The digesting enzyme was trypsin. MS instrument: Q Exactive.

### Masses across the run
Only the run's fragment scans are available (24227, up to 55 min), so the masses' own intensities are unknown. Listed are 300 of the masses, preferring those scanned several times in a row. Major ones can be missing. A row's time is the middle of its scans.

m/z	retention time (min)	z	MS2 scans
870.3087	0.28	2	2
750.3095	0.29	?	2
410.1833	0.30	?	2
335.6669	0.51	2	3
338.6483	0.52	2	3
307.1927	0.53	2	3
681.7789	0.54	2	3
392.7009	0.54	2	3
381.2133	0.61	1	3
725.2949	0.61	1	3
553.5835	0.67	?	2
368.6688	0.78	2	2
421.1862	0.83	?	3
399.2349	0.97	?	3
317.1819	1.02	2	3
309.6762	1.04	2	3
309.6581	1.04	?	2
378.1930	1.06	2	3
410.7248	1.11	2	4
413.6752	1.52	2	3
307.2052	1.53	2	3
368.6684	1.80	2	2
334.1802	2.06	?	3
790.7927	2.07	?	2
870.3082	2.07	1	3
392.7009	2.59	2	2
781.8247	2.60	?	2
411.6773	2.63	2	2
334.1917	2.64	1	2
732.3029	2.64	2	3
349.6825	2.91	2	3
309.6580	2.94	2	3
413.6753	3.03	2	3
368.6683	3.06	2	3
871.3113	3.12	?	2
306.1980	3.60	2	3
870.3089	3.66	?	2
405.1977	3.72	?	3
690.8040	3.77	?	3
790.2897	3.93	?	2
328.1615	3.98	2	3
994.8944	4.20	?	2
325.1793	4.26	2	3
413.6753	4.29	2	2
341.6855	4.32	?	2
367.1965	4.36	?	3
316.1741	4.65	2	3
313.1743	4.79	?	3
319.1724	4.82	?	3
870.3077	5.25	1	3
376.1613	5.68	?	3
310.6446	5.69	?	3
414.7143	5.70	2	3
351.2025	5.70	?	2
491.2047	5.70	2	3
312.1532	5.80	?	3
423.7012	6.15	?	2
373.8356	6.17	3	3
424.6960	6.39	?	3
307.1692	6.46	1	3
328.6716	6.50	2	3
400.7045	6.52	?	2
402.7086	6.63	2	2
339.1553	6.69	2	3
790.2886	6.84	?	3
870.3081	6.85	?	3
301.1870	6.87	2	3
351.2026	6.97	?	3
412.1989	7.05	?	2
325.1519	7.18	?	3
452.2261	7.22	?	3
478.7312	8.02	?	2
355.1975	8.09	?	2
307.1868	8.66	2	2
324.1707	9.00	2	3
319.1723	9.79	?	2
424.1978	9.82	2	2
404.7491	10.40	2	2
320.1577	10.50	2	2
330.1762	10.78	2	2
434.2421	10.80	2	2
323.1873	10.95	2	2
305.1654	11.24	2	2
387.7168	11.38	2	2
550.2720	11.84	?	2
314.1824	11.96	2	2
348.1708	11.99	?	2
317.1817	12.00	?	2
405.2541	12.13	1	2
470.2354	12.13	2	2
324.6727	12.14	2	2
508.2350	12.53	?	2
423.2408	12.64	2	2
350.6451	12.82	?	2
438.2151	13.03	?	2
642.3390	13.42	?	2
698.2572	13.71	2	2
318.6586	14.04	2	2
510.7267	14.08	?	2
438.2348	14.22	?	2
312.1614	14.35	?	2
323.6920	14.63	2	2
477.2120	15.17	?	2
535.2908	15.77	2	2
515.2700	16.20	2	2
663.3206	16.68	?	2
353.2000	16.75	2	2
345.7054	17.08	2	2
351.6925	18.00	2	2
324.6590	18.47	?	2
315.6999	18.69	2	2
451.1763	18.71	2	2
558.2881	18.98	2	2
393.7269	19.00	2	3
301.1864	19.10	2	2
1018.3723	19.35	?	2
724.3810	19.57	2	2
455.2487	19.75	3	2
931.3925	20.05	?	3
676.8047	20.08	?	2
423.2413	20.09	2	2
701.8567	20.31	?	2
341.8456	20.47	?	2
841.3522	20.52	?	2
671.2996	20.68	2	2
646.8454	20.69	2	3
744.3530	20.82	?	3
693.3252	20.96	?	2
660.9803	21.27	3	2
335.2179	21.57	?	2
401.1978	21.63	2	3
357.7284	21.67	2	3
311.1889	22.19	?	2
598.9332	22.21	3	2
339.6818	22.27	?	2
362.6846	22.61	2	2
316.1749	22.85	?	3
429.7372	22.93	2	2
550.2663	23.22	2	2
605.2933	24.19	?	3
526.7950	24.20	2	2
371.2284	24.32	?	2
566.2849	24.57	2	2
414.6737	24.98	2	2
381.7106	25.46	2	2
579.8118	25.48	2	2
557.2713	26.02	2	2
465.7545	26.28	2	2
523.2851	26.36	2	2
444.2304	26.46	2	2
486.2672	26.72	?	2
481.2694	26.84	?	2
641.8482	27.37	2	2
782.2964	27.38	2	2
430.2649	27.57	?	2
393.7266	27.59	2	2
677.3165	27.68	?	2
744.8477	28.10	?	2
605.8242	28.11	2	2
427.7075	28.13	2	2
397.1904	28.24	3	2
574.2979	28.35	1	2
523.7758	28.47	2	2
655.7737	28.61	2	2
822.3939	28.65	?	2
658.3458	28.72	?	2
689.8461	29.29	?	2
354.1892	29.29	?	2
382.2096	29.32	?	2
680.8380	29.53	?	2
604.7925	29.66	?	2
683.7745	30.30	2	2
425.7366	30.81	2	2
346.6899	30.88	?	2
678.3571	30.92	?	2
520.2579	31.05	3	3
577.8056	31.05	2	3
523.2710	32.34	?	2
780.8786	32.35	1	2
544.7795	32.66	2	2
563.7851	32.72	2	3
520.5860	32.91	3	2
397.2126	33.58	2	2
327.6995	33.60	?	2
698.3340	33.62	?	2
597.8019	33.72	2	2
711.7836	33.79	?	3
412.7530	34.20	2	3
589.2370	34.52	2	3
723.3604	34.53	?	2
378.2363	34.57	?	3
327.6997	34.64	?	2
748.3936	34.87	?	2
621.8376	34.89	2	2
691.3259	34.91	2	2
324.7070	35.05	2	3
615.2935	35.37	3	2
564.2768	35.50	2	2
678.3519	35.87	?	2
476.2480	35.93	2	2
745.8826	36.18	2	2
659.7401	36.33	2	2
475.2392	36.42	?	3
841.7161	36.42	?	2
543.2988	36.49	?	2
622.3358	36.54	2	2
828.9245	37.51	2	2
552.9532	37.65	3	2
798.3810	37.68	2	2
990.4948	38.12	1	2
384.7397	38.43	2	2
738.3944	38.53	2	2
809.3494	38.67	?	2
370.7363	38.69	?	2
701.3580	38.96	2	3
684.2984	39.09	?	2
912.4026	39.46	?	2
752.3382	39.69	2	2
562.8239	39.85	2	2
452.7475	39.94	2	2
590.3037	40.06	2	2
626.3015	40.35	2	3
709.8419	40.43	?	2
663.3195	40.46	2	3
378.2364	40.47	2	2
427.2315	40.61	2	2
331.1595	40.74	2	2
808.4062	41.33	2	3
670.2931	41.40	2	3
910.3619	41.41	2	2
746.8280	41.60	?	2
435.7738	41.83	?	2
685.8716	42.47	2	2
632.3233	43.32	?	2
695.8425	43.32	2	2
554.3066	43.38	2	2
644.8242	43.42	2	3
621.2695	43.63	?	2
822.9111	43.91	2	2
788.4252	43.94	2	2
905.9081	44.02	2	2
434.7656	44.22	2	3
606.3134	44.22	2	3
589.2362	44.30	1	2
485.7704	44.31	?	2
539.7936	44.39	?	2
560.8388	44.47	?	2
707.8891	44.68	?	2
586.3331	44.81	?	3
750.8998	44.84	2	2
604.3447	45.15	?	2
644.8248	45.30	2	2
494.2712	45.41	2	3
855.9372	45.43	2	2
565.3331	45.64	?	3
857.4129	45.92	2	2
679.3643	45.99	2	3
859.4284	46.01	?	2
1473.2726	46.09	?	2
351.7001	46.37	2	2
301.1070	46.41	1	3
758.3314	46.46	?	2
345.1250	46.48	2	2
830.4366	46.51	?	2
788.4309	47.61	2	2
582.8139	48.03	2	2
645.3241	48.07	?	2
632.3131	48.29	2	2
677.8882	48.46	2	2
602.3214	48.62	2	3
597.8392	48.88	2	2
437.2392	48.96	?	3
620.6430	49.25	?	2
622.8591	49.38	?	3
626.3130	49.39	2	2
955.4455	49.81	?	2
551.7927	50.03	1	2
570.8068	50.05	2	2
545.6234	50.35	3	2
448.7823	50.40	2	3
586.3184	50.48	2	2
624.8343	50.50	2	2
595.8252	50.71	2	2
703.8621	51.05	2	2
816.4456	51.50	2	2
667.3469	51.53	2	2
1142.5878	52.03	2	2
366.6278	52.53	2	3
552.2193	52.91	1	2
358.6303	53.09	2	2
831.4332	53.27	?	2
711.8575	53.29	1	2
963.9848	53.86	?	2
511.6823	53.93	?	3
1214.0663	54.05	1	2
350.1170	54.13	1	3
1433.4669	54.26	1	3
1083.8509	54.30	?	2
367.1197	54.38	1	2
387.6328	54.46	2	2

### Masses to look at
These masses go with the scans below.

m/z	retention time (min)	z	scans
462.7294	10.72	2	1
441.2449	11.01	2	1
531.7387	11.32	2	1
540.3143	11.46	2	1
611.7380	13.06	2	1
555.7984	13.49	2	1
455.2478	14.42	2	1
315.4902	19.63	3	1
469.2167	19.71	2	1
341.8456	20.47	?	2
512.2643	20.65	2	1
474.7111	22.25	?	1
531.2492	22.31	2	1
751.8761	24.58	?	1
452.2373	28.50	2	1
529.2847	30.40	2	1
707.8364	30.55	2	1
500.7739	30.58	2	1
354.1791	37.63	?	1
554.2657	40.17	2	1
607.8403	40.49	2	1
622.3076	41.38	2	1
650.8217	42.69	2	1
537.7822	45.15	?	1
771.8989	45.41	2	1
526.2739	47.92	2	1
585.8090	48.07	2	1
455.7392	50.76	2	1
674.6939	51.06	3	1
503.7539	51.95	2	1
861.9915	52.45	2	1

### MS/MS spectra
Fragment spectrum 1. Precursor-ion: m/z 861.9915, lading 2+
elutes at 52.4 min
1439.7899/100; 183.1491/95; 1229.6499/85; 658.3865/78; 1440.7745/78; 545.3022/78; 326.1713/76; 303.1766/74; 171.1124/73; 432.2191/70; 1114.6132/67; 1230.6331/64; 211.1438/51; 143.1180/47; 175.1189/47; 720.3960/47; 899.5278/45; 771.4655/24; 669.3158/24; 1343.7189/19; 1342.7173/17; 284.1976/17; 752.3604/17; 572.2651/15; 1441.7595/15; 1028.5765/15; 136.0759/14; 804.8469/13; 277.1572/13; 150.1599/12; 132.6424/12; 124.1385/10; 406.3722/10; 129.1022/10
Peak assignments:
- 175.1189: y1 +R
- 303.1766: y2 +Q
- 432.2191: y3 +E
- 545.3022: y4 +I
- 658.3865: y5 +L
- 771.4655: y6 +I
- 899.5278: y7 +Q
- 1114.6132: y9 +SQ
- 1229.6499: y10 +D
- 1342.7173: y11 +L
- 1439.7899: y12 +P
- 720.3960: y12++
- 171.1124: b2 +GI
- 284.1976: b3 +L
- 143.1180: a2
- 183.1491: int. LP-CO
- 211.1438: int. LP
- 326.1713: int. PLD
- 669.3158: int. PLDSQQ
- 1343.7189: y11 isotope
Top hit: GILPLDSQQILIEQR (0.99)

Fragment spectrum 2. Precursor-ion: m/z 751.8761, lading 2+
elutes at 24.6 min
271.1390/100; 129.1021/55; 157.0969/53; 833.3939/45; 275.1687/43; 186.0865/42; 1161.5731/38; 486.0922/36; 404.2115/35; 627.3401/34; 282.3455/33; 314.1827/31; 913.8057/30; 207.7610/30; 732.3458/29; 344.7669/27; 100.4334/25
Peak assignments:
- 275.1687: y3 +AGK
- 404.2115: y4 +E
- 732.3458: y7 +DNV
- 833.3939: y8 +T
- 1161.5731: y11 +TVQ
- 157.0969: b2 +GV
- 271.1390: b3 +N
- 129.1021: a2
- 186.0865: int. NA
Top hit: GVNATVQTDNVEAGK (0.99)

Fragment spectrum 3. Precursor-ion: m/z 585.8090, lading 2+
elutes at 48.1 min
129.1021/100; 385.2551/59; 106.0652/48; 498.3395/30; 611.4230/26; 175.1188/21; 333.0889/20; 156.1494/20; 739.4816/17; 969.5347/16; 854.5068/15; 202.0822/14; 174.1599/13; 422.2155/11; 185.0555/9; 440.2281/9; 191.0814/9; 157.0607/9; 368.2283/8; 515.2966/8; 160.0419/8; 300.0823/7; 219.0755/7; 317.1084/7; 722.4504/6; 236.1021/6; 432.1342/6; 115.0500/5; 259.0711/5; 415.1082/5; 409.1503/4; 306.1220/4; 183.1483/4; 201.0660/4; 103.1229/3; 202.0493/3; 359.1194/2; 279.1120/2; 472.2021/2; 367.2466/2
Peak assignments:
- 175.1188: y1 +R
- 385.2551: y3 +PI
- 498.3395: y4 +L
- 611.4230: y5 +L
- 739.4816: y6 +Q
- 854.5068: y7 +D
- 969.5347: y8 +D
- 202.0822: b2 +SN
- 317.1084: b3 +D
- 432.1342: b4 +D
- 367.2466: y3-H2O
- 368.2283: y3-NH3
- 722.4504: y6-NH3
- 185.0555: b2-NH3
- 300.0823: b3-NH3
- 415.1082: b4-NH3
- 359.1194: int. DDQ
- 472.2021: int. DDQL
Top hit: SNDDQLLPIR (0.99)

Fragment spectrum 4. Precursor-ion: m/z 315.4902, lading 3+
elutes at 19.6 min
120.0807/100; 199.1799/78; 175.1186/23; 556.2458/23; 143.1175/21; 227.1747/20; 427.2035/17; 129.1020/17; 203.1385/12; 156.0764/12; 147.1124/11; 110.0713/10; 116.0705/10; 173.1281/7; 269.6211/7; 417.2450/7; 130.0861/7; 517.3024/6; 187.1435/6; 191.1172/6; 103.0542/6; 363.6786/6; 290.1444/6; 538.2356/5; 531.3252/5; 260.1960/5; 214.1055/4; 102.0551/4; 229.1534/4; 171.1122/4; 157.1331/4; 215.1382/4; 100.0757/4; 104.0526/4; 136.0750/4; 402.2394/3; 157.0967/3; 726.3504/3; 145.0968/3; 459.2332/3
Peak assignments:
- 175.1186: y1 +R
- 290.1444: y2 +D
- 427.2035: y3 +H
- 214.1055: y3++
- 556.2458: y4 +E
- 726.3504: y6 +GI
- 363.6786: y6++
- 538.2356: y4-H2O
- 269.6211: y4-H2O++
- 191.1172: a2
- 143.1175: int. GI-CO
- 171.1122: int. GI
- 102.0551: E immonium
- 110.0713: H immonium
- 120.0807: F immonium
Top hit: FAGIEHDR (0.99)

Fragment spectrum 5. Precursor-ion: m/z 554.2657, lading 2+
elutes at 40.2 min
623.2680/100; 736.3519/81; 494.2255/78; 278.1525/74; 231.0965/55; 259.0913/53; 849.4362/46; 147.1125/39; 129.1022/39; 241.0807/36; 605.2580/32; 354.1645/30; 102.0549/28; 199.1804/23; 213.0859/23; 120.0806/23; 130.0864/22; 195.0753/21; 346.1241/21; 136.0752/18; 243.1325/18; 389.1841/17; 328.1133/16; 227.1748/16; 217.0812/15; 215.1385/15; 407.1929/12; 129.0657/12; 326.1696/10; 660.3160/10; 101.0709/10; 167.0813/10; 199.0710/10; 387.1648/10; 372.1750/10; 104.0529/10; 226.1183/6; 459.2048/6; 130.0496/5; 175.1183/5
Peak assignments:
- 147.1125: y1 +K
- 278.1525: y2 +M
- 407.1929: y3 +E
- 494.2255: y4 +S
- 623.2680: y5 +E
- 736.3519: y6 +L
- 849.4362: y7 +L
- 259.0913: b2 +EE
- 372.1750: b3 +L
- 129.1022: y1-H2O
- 130.0864: y1-NH3
- 389.1841: y3-H2O
- 605.2580: y5-H2O
- 241.0807: b2-H2O
- 354.1645: b3-H2O
- 102.0549: a1
- 231.0965: a2
- 199.0710: int. ES-H2O
- 199.1804: int. LL-CO
- 215.1385: int. EL-CO
- 217.0812: int. ES
- 227.1748: int. LL
- 243.1325: int. EL
- 328.1133: int. ESE-H2O
- 346.1241: int. ESE
- 459.2048: int. LESE
- 104.0529: M immonium
Top hit: EELLESEMK (0.99)

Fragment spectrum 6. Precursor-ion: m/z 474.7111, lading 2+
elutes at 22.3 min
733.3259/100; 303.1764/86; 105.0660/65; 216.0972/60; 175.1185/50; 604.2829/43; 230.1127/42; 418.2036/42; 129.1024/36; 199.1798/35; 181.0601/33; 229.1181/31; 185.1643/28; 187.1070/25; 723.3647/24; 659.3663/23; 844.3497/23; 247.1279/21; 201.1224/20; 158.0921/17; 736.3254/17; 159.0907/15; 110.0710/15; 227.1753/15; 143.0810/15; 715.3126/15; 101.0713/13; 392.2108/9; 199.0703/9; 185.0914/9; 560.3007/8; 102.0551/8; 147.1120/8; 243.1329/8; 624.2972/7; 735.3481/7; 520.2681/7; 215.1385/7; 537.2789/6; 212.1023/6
Peak assignments:
- 175.1185: y1 +R
- 303.1764: y3 +AG
- 418.2036: y4 +D
- 604.2829: y5 +W
- 733.3259: y6 +E
- 216.0972: b2 +SQ
- 158.0921: y1-NH3
- 715.3126: y6-H2O
- 844.3497: y7-NH3
- 199.0703: b2-NH3
- 101.0713: Q immonium
- 102.0551: E immonium
- 159.0907: W immonium
Top hit: SQEWDAGR (0.99)

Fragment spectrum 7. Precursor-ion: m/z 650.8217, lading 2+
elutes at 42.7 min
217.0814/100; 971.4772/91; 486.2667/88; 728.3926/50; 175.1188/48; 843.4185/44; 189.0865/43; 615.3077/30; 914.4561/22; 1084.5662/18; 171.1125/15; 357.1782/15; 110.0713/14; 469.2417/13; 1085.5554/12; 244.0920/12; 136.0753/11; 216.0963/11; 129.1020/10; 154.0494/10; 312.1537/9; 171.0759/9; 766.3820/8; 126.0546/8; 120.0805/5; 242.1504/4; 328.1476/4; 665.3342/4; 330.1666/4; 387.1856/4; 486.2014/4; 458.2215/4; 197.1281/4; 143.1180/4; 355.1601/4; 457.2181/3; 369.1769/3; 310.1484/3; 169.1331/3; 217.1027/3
Peak assignments:
- 175.1188: y1 +R
- 486.2667: y4 +PVD
- 615.3077: y5 +E
- 728.3926: y6 +L
- 843.4185: y7 +D
- 914.4561: y8 +A
- 971.4772: y9 +G
- 1084.5662: y10 +L
- 217.0814: b2 +SE
- 330.1666: b3 +L
- 387.1856: b4 +G
- 458.2215: b5 +A
- 469.2417: y4-NH3
- 312.1537: b3-H2O
- 369.1769: b4-H2O
- 189.0865: a2
- 143.1180: int. LG-CO
- 169.1331: int. PV-CO
- 171.1125: int. LG
- 197.1281: int. PV
- 242.1504: int. LGA
- 244.0920: int. GAD
- 357.1782: int. LGAD
Top hit: SELGADLEPVDR (0.99)

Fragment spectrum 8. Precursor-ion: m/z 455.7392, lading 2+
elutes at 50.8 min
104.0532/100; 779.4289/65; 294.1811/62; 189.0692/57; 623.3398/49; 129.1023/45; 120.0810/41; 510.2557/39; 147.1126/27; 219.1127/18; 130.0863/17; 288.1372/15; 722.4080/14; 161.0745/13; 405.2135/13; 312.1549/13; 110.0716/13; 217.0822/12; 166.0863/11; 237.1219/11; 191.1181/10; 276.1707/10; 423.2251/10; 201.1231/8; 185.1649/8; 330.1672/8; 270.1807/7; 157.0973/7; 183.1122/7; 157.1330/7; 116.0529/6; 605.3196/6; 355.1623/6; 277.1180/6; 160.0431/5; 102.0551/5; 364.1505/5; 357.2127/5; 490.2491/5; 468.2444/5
Peak assignments:
- 147.1126: y1 +K
- 294.1811: y2 +F
- 423.2251: y3 +E
- 510.2557: y4 +S
- 623.3398: y5 +I
- 722.4080: y6 +V
- 779.4289: y7 +G
- 189.0692: b2 +MG
- 288.1372: b3 +V
- 129.1023: y1-H2O
- 130.0863: y1-NH3
- 276.1707: y2-H2O
- 405.2135: y3-H2O
- 161.0745: a2
- 157.0973: int. GV
- 183.1122: int. IS-H2O
- 201.1231: int. IS
- 217.0822: int. SE
- 270.1807: int. GVI
- 277.1180: int. EF
- 312.1549: int. ISE-H2O
- 330.1672: int. ISE
- 357.2127: int. GVIS
- 364.1505: int. SEF
- 102.0551: E immonium
- 104.0532: M immonium
- 120.0810: F immonium
Top hit: MGVISEFK (0.50) / MGVLSEFK (0.50)

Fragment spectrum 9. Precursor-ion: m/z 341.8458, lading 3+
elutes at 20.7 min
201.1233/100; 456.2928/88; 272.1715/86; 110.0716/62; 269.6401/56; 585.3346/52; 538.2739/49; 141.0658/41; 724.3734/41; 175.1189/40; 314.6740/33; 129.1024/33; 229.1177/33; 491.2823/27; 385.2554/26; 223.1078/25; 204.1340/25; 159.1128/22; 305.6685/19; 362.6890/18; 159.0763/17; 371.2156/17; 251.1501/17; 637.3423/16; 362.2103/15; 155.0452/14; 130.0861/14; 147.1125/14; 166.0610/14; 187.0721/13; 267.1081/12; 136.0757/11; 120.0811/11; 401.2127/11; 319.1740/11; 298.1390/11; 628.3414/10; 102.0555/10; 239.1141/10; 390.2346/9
Peak assignments:
- 175.1189: y1 +R
- 272.1715: y2 +P
- 401.2127: y3 +E
- 538.2739: y4 +H
- 269.6401: y4++
- 637.3423: y5 +V
- 319.1740: y5++
- 724.3734: y6 +S
- 362.6890: y6++
- 187.0721: b2 +AD
- 159.0763: a2
- 102.0555: E immonium
- 110.0716: H immonium
Top hit: ADISVHEPR (0.99)

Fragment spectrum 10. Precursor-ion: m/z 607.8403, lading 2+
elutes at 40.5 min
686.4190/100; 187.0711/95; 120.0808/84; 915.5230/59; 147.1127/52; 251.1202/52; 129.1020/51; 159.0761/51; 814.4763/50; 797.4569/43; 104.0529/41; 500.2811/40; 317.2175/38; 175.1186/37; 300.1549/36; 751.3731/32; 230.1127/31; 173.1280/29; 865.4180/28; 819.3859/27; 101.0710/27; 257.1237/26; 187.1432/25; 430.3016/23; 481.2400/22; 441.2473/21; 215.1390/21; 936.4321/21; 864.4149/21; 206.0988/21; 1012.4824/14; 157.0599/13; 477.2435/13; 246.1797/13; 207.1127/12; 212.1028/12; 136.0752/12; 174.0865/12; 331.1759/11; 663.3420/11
Peak assignments:
- 147.1127: y1 +K
- 246.1797: y2 +V
- 317.2175: y3 +A
- 430.3016: y4 +I
- 686.4190: y7 +GAQ
- 814.4763: y8 +Q
- 915.5230: y9 +T
- 187.0711: b2 +DA
- 300.1549: b3 +L
- 129.1020: y1-H2O
- 797.4569: y8-NH3
- 159.0761: a2
- 187.1432: int. LT-CO
- 212.1028: int. TQ-H2O
- 215.1390: int. LT
- 230.1127: int. TQ
- 257.1237: int. QGA
- 101.0710: Q immonium
Top hit: DALTQGAQIAVK (0.99)

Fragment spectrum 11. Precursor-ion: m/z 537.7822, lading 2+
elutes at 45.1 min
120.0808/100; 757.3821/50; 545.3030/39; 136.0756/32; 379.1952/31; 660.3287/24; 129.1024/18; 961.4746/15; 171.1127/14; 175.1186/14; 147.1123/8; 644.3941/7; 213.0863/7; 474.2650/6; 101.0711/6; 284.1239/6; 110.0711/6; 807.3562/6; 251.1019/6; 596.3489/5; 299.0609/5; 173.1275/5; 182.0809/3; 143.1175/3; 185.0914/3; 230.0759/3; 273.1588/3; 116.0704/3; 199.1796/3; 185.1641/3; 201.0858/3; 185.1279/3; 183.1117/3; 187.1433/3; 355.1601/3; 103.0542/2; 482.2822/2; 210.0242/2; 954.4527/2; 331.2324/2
Peak assignments:
- 175.1186: y1 +R
- 474.2650: y4 +AVE
- 545.3030: y5 +A
- 273.1588: y5++
- 660.3287: y6 +D
- 757.3821: y7 +P
- 379.1952: y7++
- 961.4746: y9 +GF
- 171.1127: b2 +IG
- 143.1175: a2
- 185.0914: int. PD-CO
- 213.0863: int. PD
- 284.1239: int. PDA
- 355.1601: int. PDAA
- 120.0808: F immonium
Top hit: IGFPDAAVER (0.99)

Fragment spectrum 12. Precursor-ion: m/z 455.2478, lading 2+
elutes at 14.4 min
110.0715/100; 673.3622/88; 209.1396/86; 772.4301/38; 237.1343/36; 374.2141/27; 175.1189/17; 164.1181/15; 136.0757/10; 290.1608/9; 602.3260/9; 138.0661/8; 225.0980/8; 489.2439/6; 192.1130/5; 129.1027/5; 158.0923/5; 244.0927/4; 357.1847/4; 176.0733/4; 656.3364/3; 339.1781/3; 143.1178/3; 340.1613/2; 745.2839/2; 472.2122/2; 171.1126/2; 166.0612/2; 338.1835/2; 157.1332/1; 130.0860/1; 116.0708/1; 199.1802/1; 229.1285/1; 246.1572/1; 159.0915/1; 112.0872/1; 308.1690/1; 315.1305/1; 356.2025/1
Peak assignments:
- 175.1189: y1 +R
- 246.1572: y2 +A
- 374.2141: y3 +Q
- 489.2439: y4 +D
- 602.3260: y5 +L
- 673.3622: y6 +A
- 772.4301: y7 +V
- 237.1343: b2 +HV
- 308.1690: b3 +A
- 158.0923: y1-NH3
- 229.1285: y2-NH3
- 356.2025: y3-H2O
- 357.1847: y3-NH3
- 472.2122: y4-NH3
- 656.3364: y6-NH3
- 290.1608: b3-H2O
- 209.1396: a2
- 143.1178: int. VA-CO
- 171.1126: int. VA
- 244.0927: int. DQ
- 315.1305: int. DQA
- 110.0715: H immonium
- 112.0872: R-NH3 immonium
Top hit: HVALDQAR (0.99)

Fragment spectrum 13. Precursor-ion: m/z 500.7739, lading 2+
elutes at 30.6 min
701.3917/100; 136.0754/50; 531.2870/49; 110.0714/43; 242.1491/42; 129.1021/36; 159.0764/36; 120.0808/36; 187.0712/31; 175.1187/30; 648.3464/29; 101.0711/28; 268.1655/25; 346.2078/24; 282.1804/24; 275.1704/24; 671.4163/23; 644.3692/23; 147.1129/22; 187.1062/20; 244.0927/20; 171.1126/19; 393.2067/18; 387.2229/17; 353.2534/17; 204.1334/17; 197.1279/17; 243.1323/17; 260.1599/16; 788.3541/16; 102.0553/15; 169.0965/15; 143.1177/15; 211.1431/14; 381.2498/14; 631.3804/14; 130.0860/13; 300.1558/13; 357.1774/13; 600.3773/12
Peak assignments:
- 147.1129: y1 +K
- 204.1334: y2 +G
- 275.1704: y3 +A
- 346.2078: y4 +A
- 531.2870: y6 +GQ
- 644.3692: y7 +L
- 701.3917: y8 +G
- 187.0712: b2 +DA
- 300.1558: b3 +I
- 357.1774: b4 +G
- 129.1021: y1-H2O
- 130.0860: y1-NH3
- 187.1062: y2-NH3
- 159.0764: a2
- 242.1491: int. AIG
- 101.0711: Q immonium
Top hit: DAIGLGQAAGK (0.99)

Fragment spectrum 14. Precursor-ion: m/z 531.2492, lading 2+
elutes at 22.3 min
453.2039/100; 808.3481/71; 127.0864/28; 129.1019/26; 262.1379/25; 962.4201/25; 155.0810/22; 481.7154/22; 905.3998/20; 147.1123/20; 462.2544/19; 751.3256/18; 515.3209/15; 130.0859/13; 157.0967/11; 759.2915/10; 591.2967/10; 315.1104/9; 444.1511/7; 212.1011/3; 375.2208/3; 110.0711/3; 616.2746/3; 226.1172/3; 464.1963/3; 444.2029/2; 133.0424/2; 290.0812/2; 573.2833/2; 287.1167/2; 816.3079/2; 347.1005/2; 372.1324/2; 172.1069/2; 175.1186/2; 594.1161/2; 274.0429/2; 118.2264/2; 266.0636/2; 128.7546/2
Peak assignments:
- 147.1123: y1 +K
- 262.1379: y2 +D
- 375.2208: y3 +L
- 462.2544: y4 +S
- 591.2967: y5 +E
- 751.3256: y6 +C[+57.0215]
- 808.3481: y7 +G
- 905.3998: y8 +P
- 453.2039: y8++
- 962.4201: y9 +G
- 481.7154: y9++
- 157.0967: b2 +VG
- 130.0859: y1-NH3
- 573.2833: y5-H2O
- 444.2029: y8-H2O++
- 129.1019: a2
- 127.0864: int. GP-CO
- 155.0810: int. GP
- 212.1011: int. GPG
- 290.0812: int. C[+57.0215]E
- 315.1104: int. PGC[+57.0215]
- 347.1005: int. GC[+57.0215]E
- 372.1324: int. GPGC[+57.0215]
- 444.1511: int. PGC[+57.0215]E
- 133.0424: C(cam) immonium
Top hit: VGPGC[+57.0215]ESLDK (0.99)

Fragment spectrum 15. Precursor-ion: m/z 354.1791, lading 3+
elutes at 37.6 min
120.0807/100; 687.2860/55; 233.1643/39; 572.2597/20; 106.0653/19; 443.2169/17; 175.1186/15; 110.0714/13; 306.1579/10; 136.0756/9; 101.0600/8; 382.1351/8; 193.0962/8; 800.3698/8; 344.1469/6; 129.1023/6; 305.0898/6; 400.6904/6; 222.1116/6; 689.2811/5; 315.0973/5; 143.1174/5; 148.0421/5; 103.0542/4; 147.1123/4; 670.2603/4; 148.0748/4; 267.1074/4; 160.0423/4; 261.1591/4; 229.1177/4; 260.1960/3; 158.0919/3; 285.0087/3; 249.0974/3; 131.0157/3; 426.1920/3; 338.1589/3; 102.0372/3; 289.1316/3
Peak assignments:
- 175.1186: y1 +R
- 306.1579: y2 +M
- 443.2169: y3 +H
- 222.1116: y3++
- 572.2597: y4 +E
- 687.2860: y5 +D
- 344.1469: y5++
- 800.3698: y6 +I
- 400.6904: y6++
- 261.1591: b2 +IF
- 158.0919: y1-NH3
- 289.1316: y2-NH3
- 426.1920: y3-NH3
- 670.2603: y5-NH3
- 233.1643: a2
- 229.1177: int. ID
- 249.0974: int. EH-H2O
- 267.1074: int. EH
- 382.1351: int. DEH
- 110.0714: H immonium
- 120.0807: F immonium
Top hit: IFIDEHMR (0.99)

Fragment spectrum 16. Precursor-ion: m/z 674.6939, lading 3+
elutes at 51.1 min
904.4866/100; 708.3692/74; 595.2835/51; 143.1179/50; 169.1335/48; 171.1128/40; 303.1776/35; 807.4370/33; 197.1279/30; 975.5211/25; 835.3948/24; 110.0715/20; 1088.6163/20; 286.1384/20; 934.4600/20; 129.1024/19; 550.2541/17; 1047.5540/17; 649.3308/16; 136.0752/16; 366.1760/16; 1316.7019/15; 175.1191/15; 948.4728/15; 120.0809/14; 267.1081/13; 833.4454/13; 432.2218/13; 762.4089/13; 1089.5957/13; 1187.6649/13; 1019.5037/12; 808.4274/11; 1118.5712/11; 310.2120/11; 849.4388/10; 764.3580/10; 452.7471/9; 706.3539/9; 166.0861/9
Peak assignments:
- 175.1191: y1 +R
- 303.1776: y2 +Q
- 432.2218: y3 +E
- 595.2835: y4 +Y
- 708.3692: y5 +I
- 807.4370: y6 +V
- 904.4866: y7 +P
- 452.7471: y7++
- 975.5211: y8 +A
- 1088.6163: y9 +L
- 1187.6649: y10 +V
- 1316.7019: y11 +E
- 171.1128: b2 +VA
- 286.1384: b3 +D
- 706.3539: b7
- 835.3948: b8 +E
- 934.4600: b9 +V
- 1047.5540: b10 +L
- 1118.5712: b11 +A
- 143.1179: a2
- 169.1335: int. PV-CO
- 197.1279: int. PV
- 267.1081: int. HE
- 310.2120: int. PVI
- 366.1760: int. VHE
- 649.3308: int. PSVHEV
- 110.0715: H immonium
- 136.0752: Y immonium
Top hit: VADPSVHEVLAPVIYEQR (0.99)

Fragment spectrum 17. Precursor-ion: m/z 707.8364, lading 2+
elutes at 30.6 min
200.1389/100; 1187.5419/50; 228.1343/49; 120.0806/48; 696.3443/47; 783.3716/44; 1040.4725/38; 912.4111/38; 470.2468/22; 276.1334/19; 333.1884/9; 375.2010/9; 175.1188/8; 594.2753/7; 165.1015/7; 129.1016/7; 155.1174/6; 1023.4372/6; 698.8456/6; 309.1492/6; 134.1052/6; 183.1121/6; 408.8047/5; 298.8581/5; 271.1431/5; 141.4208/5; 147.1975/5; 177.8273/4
Peak assignments:
- 175.1188: y1 +R
- 333.1884: y3 +AS
- 470.2468: y4 +H
- 696.3443: y6 +PE
- 783.3716: y7 +S
- 912.4111: y8 +E
- 1040.4725: y9 +Q
- 1187.5419: y10 +F
- 594.2753: y10++
- 228.1343: b2 +NI
- 375.2010: b3 +F
- 1023.4372: y9-NH3
- 200.1389: a2
- 276.1334: int. FQ
- 120.0806: F immonium
Top hit: NIFQESPEHASR (0.99)

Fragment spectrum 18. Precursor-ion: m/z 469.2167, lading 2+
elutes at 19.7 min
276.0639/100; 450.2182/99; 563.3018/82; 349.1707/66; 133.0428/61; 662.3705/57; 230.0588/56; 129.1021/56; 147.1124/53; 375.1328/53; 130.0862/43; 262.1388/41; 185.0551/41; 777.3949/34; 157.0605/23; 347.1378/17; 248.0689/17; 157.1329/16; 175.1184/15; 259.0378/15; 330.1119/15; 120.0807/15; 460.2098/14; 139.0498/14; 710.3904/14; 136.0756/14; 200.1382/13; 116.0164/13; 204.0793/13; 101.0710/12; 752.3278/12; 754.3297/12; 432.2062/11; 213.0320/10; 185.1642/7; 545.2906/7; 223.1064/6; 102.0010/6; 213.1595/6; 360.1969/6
Peak assignments:
- 147.1124: y1 +K
- 262.1388: y2 +D
- 349.1707: y3 +S
- 450.2182: y4 +T
- 563.3018: y5 +L
- 662.3705: y6 +V
- 777.3949: y7 +D
- 276.0639: b2 +C[+57.0215]D
- 375.1328: b3 +V
- 129.1021: y1-H2O
- 130.0862: y1-NH3
- 432.2062: y4-H2O
- 545.2906: y5-H2O
- 133.0428: a1
- 248.0689: a2
- 347.1378: a3
- 460.2098: p-H2O++
- 185.1642: int. VL-CO
- 213.1595: int. VL
Top hit: C[+57.0215]DVLTSDK (0.99)

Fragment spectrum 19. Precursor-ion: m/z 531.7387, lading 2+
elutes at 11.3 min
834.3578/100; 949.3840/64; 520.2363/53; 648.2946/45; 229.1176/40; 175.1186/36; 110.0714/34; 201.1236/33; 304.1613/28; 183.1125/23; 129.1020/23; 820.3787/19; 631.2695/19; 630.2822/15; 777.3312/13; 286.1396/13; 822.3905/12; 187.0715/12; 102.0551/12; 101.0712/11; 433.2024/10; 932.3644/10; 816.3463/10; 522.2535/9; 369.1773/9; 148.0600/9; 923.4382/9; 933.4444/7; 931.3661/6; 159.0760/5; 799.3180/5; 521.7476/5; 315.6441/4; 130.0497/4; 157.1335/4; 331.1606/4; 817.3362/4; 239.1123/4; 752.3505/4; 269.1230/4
Peak assignments:
- 175.1186: y1 +R
- 304.1613: y2 +E
- 433.2024: y3 +E
- 520.2363: y4 +S
- 648.2946: y5 +Q
- 777.3312: y6 +E
- 834.3578: y7 +G
- 949.3840: y8 +D
- 229.1176: b2 +LD
- 286.1396: b3 +G
- 631.2695: y5-NH3
- 315.6441: y5-H2O++
- 816.3463: y7-H2O
- 817.3362: y7-NH3
- 931.3661: y8-H2O
- 932.3644: y8-NH3
- 201.1236: a2
- 159.0760: int. GE-CO
- 187.0715: int. GE
- 101.0712: Q immonium
- 102.0551: E immonium
Top hit: LDGEQSEER (0.99)

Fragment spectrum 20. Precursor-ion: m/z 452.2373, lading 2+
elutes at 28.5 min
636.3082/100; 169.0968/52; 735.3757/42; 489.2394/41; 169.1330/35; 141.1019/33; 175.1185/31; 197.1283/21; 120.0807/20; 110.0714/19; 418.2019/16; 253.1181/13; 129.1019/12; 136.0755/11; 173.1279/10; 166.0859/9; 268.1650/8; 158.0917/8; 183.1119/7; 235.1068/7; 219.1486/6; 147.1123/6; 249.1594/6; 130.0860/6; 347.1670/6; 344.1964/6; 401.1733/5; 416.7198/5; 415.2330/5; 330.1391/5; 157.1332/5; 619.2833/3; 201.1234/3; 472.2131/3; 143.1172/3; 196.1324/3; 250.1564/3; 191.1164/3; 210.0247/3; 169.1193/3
Peak assignments:
- 175.1185: y1 +R
- 347.1670: y3 +GD
- 418.2019: y4 +A
- 489.2394: y5 +A
- 636.3082: y6 +F
- 735.3757: y7 +V
- 416.7198: y8++ +P
- 169.0968: b2 +AP
- 268.1650: b3 +V
- 415.2330: b4 +F
- 158.0917: y1-NH3
- 330.1391: y3-NH3
- 401.1733: y4-NH3
- 472.2131: y5-NH3
- 619.2833: y6-NH3
- 250.1564: b3-H2O
- 141.1019: a2
- 169.1330: int. PV-CO
- 197.1283: int. PV
- 344.1964: int. PVF
- 120.0807: F immonium
Top hit: APVFAAGDR (0.99)

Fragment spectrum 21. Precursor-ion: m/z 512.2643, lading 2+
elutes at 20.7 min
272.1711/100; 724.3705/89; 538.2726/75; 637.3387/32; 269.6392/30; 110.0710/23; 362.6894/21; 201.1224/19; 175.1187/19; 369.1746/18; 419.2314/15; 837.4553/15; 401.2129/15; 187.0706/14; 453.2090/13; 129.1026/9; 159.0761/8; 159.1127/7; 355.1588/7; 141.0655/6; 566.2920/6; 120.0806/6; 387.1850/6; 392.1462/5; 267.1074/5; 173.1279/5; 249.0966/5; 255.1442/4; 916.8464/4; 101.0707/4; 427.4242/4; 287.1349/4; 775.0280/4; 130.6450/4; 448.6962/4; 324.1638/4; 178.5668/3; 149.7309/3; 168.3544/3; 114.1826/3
Same neutral mass as scan 9, at another charge and at about the same time. Recurring here: that scan's y1, y2, y3, y4, y4++, y5, y6 and y6++.
Peak assignments:
- 175.1187: y1 +R
- 272.1711: y2 +P
- 401.2129: y3 +E
- 538.2726: y4 +H
- 269.6392: y4++
- 637.3387: y5 +V
- 724.3705: y6 +S
- 362.6894: y6++
- 837.4553: y7 +I
- 419.2314: y7++
- 187.0706: b2 +AD
- 387.1850: b4 +IS
- 255.1442: y2-NH3
- 369.1746: b4-H2O
- 159.0761: a2
- 173.1279: int. IS-CO
- 201.1224: int. IS
- 249.0966: int. HE-H2O
- 267.1074: int. HE
- 324.1638: int. SVH
- 453.2090: int. SVHE
- 110.0710: H immonium
Top hit: ADISVHEPR (0.99)

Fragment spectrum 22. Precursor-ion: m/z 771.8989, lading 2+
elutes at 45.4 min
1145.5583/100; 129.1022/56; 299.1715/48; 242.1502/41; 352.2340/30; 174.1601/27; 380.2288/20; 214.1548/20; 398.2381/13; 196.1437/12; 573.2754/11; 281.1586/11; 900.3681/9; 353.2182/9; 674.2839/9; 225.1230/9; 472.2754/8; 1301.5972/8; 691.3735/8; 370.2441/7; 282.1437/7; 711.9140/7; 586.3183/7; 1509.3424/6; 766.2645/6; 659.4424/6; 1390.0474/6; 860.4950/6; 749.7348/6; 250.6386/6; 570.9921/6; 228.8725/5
Peak assignments:
- 472.2754: y4
- 586.3183: y5 +N
- 1145.5583: y11
- 573.2754: y11++
- 242.1502: b2 +QL
- 299.1715: b3 +G
- 398.2381: b4 +V
- 129.1022: y1-H2O
- 225.1230: b2-NH3
- 281.1586: b3-H2O
- 282.1437: b3-NH3
- 380.2288: b4-H2O
- 214.1548: a2
- 370.2441: a4
Top hit: QLGVPGGFSNNPEVK (0.90)

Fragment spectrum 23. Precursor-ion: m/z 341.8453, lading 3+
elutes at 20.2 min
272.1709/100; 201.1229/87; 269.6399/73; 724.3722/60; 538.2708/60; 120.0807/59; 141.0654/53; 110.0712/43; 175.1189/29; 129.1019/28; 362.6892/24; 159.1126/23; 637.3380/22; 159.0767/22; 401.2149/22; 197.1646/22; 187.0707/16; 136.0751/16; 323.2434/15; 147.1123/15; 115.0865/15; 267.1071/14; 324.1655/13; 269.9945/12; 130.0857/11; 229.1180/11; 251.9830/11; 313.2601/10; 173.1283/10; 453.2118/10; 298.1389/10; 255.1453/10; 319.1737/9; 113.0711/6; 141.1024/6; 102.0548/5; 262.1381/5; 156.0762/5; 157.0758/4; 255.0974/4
The same neutral mass as scan 21, at another charge and at about the same time. Recurring here: that scan's y1, y2, y3, y4, y4++, y5, y6 and y6++.
Peak assignments:
- 175.1189: y1 +R
- 272.1709: y2 +P
- 401.2149: y3 +E
- 538.2708: y4 +H
- 269.6399: y4++
- 637.3380: y5 +V
- 319.1737: y5++
- 724.3722: y6 +S
- 362.6892: y6++
- 187.0707: b2 +AD
- 255.1453: y2-NH3
- 159.0767: a2
- 173.1283: int. IS-CO
- 201.1229: int. IS
- 229.1180: int. DI
- 267.1071: int. HE
- 324.1655: int. SVH
- 102.0548: E immonium
- 110.0712: H immonium
Top hit: ADISVHEPR (0.99)

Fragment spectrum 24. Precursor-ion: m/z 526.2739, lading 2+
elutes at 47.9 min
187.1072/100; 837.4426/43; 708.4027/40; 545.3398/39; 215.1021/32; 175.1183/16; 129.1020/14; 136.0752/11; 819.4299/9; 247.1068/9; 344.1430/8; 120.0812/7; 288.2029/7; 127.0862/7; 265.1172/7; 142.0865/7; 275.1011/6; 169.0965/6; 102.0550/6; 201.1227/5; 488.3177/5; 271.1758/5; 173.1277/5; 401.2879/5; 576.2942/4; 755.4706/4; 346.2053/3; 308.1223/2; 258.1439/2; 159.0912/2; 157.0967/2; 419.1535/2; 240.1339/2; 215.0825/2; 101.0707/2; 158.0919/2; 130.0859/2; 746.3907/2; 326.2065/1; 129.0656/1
Peak assignments:
- 175.1183: y1 +R
- 288.2029: y2 +L
- 401.2879: y3 +I
- 488.3177: y4 +S
- 545.3398: y5 +G
- 708.4027: y6 +Y
- 837.4426: y7 +E
- 215.1021: b2 +DV
- 344.1430: b3 +E
- 158.0919: y1-NH3
- 271.1758: y2-NH3
- 819.4299: y7-H2O
- 187.1072: a2
- 173.1277: int. SI-CO
- 201.1227: int. SI
- 240.1339: int. GSI-H2O
- 258.1439: int. GSI
- 308.1223: int. YGS
- 102.0550: E immonium
- 136.0752: Y immonium
Top hit: DVEYGSILR (0.99)

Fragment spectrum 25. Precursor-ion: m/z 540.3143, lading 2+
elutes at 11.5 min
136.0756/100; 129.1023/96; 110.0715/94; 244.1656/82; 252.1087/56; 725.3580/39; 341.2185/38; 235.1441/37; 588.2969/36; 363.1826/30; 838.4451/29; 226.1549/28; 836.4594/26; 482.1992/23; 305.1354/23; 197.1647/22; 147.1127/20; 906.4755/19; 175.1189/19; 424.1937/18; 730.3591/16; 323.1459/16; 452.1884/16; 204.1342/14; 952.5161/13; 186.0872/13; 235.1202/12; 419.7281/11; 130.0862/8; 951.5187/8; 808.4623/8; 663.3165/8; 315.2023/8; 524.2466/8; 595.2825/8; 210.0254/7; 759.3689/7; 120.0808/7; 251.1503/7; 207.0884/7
Peak assignments:
- 147.1127: y1 +K
- 244.1656: y2 +P
- 315.2023: y3 +A
- 588.2969: y6 +GSE
- 725.3580: y7 +H
- 363.1826: y7++
- 838.4451: y8 +L
- 419.7281: y8++
- 951.5187: y9 +L
- 836.4594: b8
- 129.1023: y1-H2O
- 130.0862: y1-NH3
- 226.1549: y2-H2O
- 808.4623: a8
- 110.0715: H immonium
Top hit: KLLHGSEAPK (0.99)

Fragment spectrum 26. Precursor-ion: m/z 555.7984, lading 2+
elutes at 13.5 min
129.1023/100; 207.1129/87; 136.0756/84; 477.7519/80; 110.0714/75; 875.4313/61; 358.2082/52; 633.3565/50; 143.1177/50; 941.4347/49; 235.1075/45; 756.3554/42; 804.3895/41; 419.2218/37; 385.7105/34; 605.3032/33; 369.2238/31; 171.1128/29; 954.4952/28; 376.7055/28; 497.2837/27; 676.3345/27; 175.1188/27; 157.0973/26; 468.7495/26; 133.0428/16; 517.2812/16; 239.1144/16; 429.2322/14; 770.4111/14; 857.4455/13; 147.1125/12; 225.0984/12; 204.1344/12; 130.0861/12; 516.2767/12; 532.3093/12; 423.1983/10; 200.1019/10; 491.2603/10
Peak assignments:
- 147.1125: y1 +K
- 204.1344: y2 +G
- 419.2218: y4 +SQ
- 532.3093: y5 +I
- 633.3565: y6 +T
- 770.4111: y7 +H
- 385.7105: y7++
- 857.4455: y8 +S
- 429.2322: y8++
- 954.4952: y9 +P
- 477.7519: y9++
- 157.0973: b2 +GV
- 130.0861: y1-NH3
- 376.7055: y7-H2O++
- 468.7495: y9-H2O++
- 129.1023: a2
- 225.0984: int. SH
- 239.1144: int. HT
- 423.1983: int. PSHT
- 110.0714: H immonium
Top hit: GVPSHTISQGK (0.99)

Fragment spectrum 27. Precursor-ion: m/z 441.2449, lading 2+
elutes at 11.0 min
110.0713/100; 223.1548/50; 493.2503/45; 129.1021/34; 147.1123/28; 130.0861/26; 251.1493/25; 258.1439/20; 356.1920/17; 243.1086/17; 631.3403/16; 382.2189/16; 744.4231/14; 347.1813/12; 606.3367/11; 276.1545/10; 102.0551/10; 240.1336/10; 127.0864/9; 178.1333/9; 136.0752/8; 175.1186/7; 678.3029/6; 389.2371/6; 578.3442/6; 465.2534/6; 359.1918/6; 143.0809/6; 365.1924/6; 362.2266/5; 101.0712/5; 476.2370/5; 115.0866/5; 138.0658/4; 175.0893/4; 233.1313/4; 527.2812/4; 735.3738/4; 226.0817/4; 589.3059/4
Peak assignments:
- 147.1123: y1 +K
- 276.1545: y2 +E
- 389.2371: y3 +I
- 631.3403: y5 +NQ
- 744.4231: y6 +I
- 251.1493: b2 +HI
- 365.1924: b3 +N
- 493.2503: b4 +Q
- 606.3367: b5 +I
- 735.3738: b6 +E
- 129.1021: y1-H2O
- 130.0861: y1-NH3
- 258.1439: y2-H2O
- 347.1813: b3-H2O
- 589.3059: b5-NH3
- 223.1548: a2
- 465.2534: a4
- 243.1086: int. NQ
- 356.1920: int. INQ
- 101.0712: Q immonium
- 102.0551: E immonium
- 110.0713: H immonium
Top hit: HINQIEK (0.50) / HINQLEK (0.50)

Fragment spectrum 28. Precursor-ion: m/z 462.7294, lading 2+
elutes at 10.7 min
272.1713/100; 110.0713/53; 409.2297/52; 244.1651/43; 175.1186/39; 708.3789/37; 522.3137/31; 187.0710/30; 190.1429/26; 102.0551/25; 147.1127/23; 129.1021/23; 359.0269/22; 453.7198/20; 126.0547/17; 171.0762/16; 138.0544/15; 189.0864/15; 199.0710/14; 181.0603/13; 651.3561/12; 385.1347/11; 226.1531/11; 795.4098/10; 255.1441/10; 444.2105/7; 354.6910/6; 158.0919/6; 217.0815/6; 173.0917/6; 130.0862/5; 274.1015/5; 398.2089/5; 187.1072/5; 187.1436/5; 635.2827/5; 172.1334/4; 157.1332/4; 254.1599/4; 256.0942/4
Peak assignments:
- 175.1186: y1 +R
- 272.1713: y2 +P
- 409.2297: y3 +H
- 522.3137: y4 +L
- 651.3561: y5 +E
- 708.3789: y6 +G
- 354.6910: y6++
- 795.4098: y7 +S
- 398.2089: y7++
- 217.0815: b2 +ES
- 274.1015: b3 +G
- 158.0919: y1-NH3
- 254.1599: y2-H2O
- 255.1441: y2-NH3
- 199.0710: b2-H2O
- 256.0942: b3-H2O
- 385.1347: b4-H2O
- 635.2827: b6-H2O
- 102.0551: a1
- 189.0864: a2
- 453.7198: p-H2O++
- 187.0710: int. GE
- 110.0713: H immonium
Top hit: ESGELHPR (0.99)

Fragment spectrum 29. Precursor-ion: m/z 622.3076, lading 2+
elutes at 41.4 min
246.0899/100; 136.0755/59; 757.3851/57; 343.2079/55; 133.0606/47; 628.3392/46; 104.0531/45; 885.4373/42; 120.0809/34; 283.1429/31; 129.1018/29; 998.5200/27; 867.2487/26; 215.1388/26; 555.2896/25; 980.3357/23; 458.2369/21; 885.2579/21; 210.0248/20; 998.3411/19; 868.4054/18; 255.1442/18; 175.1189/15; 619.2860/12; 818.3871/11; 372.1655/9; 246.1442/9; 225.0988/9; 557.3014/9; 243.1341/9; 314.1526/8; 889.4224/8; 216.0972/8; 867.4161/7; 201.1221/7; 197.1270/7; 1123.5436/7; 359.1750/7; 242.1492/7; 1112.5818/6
Peak assignments:
- 175.1189: y1 +R
- 343.2079: y3 +AP
- 458.2369: y4 +D
- 557.3014: y5 +V
- 628.3392: y6 +A
- 757.3851: y7 +E
- 885.4373: y8 +Q
- 998.5200: y9 +I
- 1112.5818: y10 +N
- 246.0899: b2 +MN
- 359.1750: b3 +I
- 255.1442: y2-NH3
- 867.4161: y8-H2O
- 868.4054: y8-NH3
- 242.1492: int. IQ
- 104.0531: M immonium
Top hit: MNIQEAVDAPR (0.99)

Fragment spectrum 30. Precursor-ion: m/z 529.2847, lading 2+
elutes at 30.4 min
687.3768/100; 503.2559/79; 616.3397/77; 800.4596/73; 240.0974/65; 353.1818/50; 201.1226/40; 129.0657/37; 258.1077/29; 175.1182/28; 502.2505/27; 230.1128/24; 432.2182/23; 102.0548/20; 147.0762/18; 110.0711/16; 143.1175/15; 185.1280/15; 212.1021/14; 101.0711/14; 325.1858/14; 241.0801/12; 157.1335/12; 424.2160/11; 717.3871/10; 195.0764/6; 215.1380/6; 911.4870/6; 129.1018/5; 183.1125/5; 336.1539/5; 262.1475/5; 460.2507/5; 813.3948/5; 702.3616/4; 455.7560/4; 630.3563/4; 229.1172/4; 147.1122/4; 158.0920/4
Peak assignments: no ion series assigned
Top hit: unassigned

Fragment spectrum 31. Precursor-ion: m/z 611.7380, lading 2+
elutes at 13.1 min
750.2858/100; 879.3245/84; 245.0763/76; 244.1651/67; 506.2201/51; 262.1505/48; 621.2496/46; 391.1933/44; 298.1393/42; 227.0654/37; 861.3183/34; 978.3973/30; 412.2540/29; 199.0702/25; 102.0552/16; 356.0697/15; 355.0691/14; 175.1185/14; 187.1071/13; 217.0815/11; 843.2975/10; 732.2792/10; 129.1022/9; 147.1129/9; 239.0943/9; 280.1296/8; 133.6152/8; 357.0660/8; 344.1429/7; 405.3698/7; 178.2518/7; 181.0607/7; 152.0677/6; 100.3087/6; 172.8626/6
Peak assignments:
- 175.1185: y1 +R
- 262.1505: y2 +S
- 391.1933: y3 +E
- 506.2201: y4 +D
- 621.2496: y5 +D
- 750.2858: y6 +E
- 879.3245: y7 +E
- 978.3973: y8 +V
- 245.0763: b2 +ED
- 344.1429: b3 +V
- 732.2792: y6-H2O
- 861.3183: y7-H2O
- 227.0654: b2-H2O
- 102.0552: a1
- 217.0815: a2
Top hit: EDVEEDDESR (0.99)

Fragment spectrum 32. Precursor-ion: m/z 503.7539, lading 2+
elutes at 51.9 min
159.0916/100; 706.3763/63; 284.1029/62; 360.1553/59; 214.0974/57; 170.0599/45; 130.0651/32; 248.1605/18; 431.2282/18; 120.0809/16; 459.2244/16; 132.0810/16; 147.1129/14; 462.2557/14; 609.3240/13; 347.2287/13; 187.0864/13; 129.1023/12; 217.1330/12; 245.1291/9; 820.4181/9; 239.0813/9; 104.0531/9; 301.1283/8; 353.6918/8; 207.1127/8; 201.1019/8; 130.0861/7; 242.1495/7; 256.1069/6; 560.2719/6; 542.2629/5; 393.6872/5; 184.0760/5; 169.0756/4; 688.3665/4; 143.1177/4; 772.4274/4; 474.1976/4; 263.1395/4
Peak assignments:
- 147.1129: y1 +K
- 248.1605: y2 +T
- 347.2287: y3 +V
- 462.2557: y4 +D
- 609.3240: y5 +F
- 706.3763: y6 +P
- 353.6918: y6++
- 820.4181: y7 +N
- 301.1283: b2 +WN
- 129.1023: y1-H2O
- 130.0861: y1-NH3
- 688.3665: y6-H2O
- 284.1029: b2-NH3
- 217.1330: int. PF-CO
- 245.1291: int. PF
- 360.1553: int. PFD
- 459.2244: int. PFDV
- 474.1976: int. NPFD
- 560.2719: int. PFDVT
- 120.0809: F immonium
- 159.0916: W immonium
Top hit: WNPFDVTK (0.99)

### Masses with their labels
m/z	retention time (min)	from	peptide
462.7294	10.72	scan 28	ESGELHPR
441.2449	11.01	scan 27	HINQIEK (I or L uncertain)
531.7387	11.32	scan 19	LDGEQSEER
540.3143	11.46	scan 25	KLLHGSEAPK
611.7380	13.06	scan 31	EDVEEDDESR
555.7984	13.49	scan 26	GVPSHTISQGK
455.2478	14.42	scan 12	HVALDQAR
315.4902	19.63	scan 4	FAGIEHDR
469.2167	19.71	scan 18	C[+57.0215]DVLTSDK
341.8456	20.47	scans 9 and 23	ADISVHEPR
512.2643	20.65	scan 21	ADISVHEPR
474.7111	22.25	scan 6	SQEWDAGR
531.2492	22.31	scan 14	VGPGC[+57.0215]ESLDK
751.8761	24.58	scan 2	GVNATVQTDNVEAGK
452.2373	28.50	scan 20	APVFAAGDR
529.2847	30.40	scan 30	no label
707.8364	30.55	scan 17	NIFQESPEHASR
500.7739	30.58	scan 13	DAIGLGQAAGK
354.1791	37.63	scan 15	IFIDEHMR
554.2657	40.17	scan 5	EELLESEMK
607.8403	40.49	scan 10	DALTQGAQIAVK
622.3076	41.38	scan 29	MNIQEAVDAPR
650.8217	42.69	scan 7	SELGADLEPVDR
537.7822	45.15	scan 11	IGFPDAAVER
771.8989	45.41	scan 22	QLGVPGGFSNNPEVK
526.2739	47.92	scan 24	DVEYGSILR
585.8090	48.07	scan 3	SNDDQLLPIR
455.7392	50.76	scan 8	MGVISEFK (I or L uncertain)
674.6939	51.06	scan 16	VADPSVHEVLAPVIYEQR
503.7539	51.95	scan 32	WNPFDVTK
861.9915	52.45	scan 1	GILPLDSQQILIEQR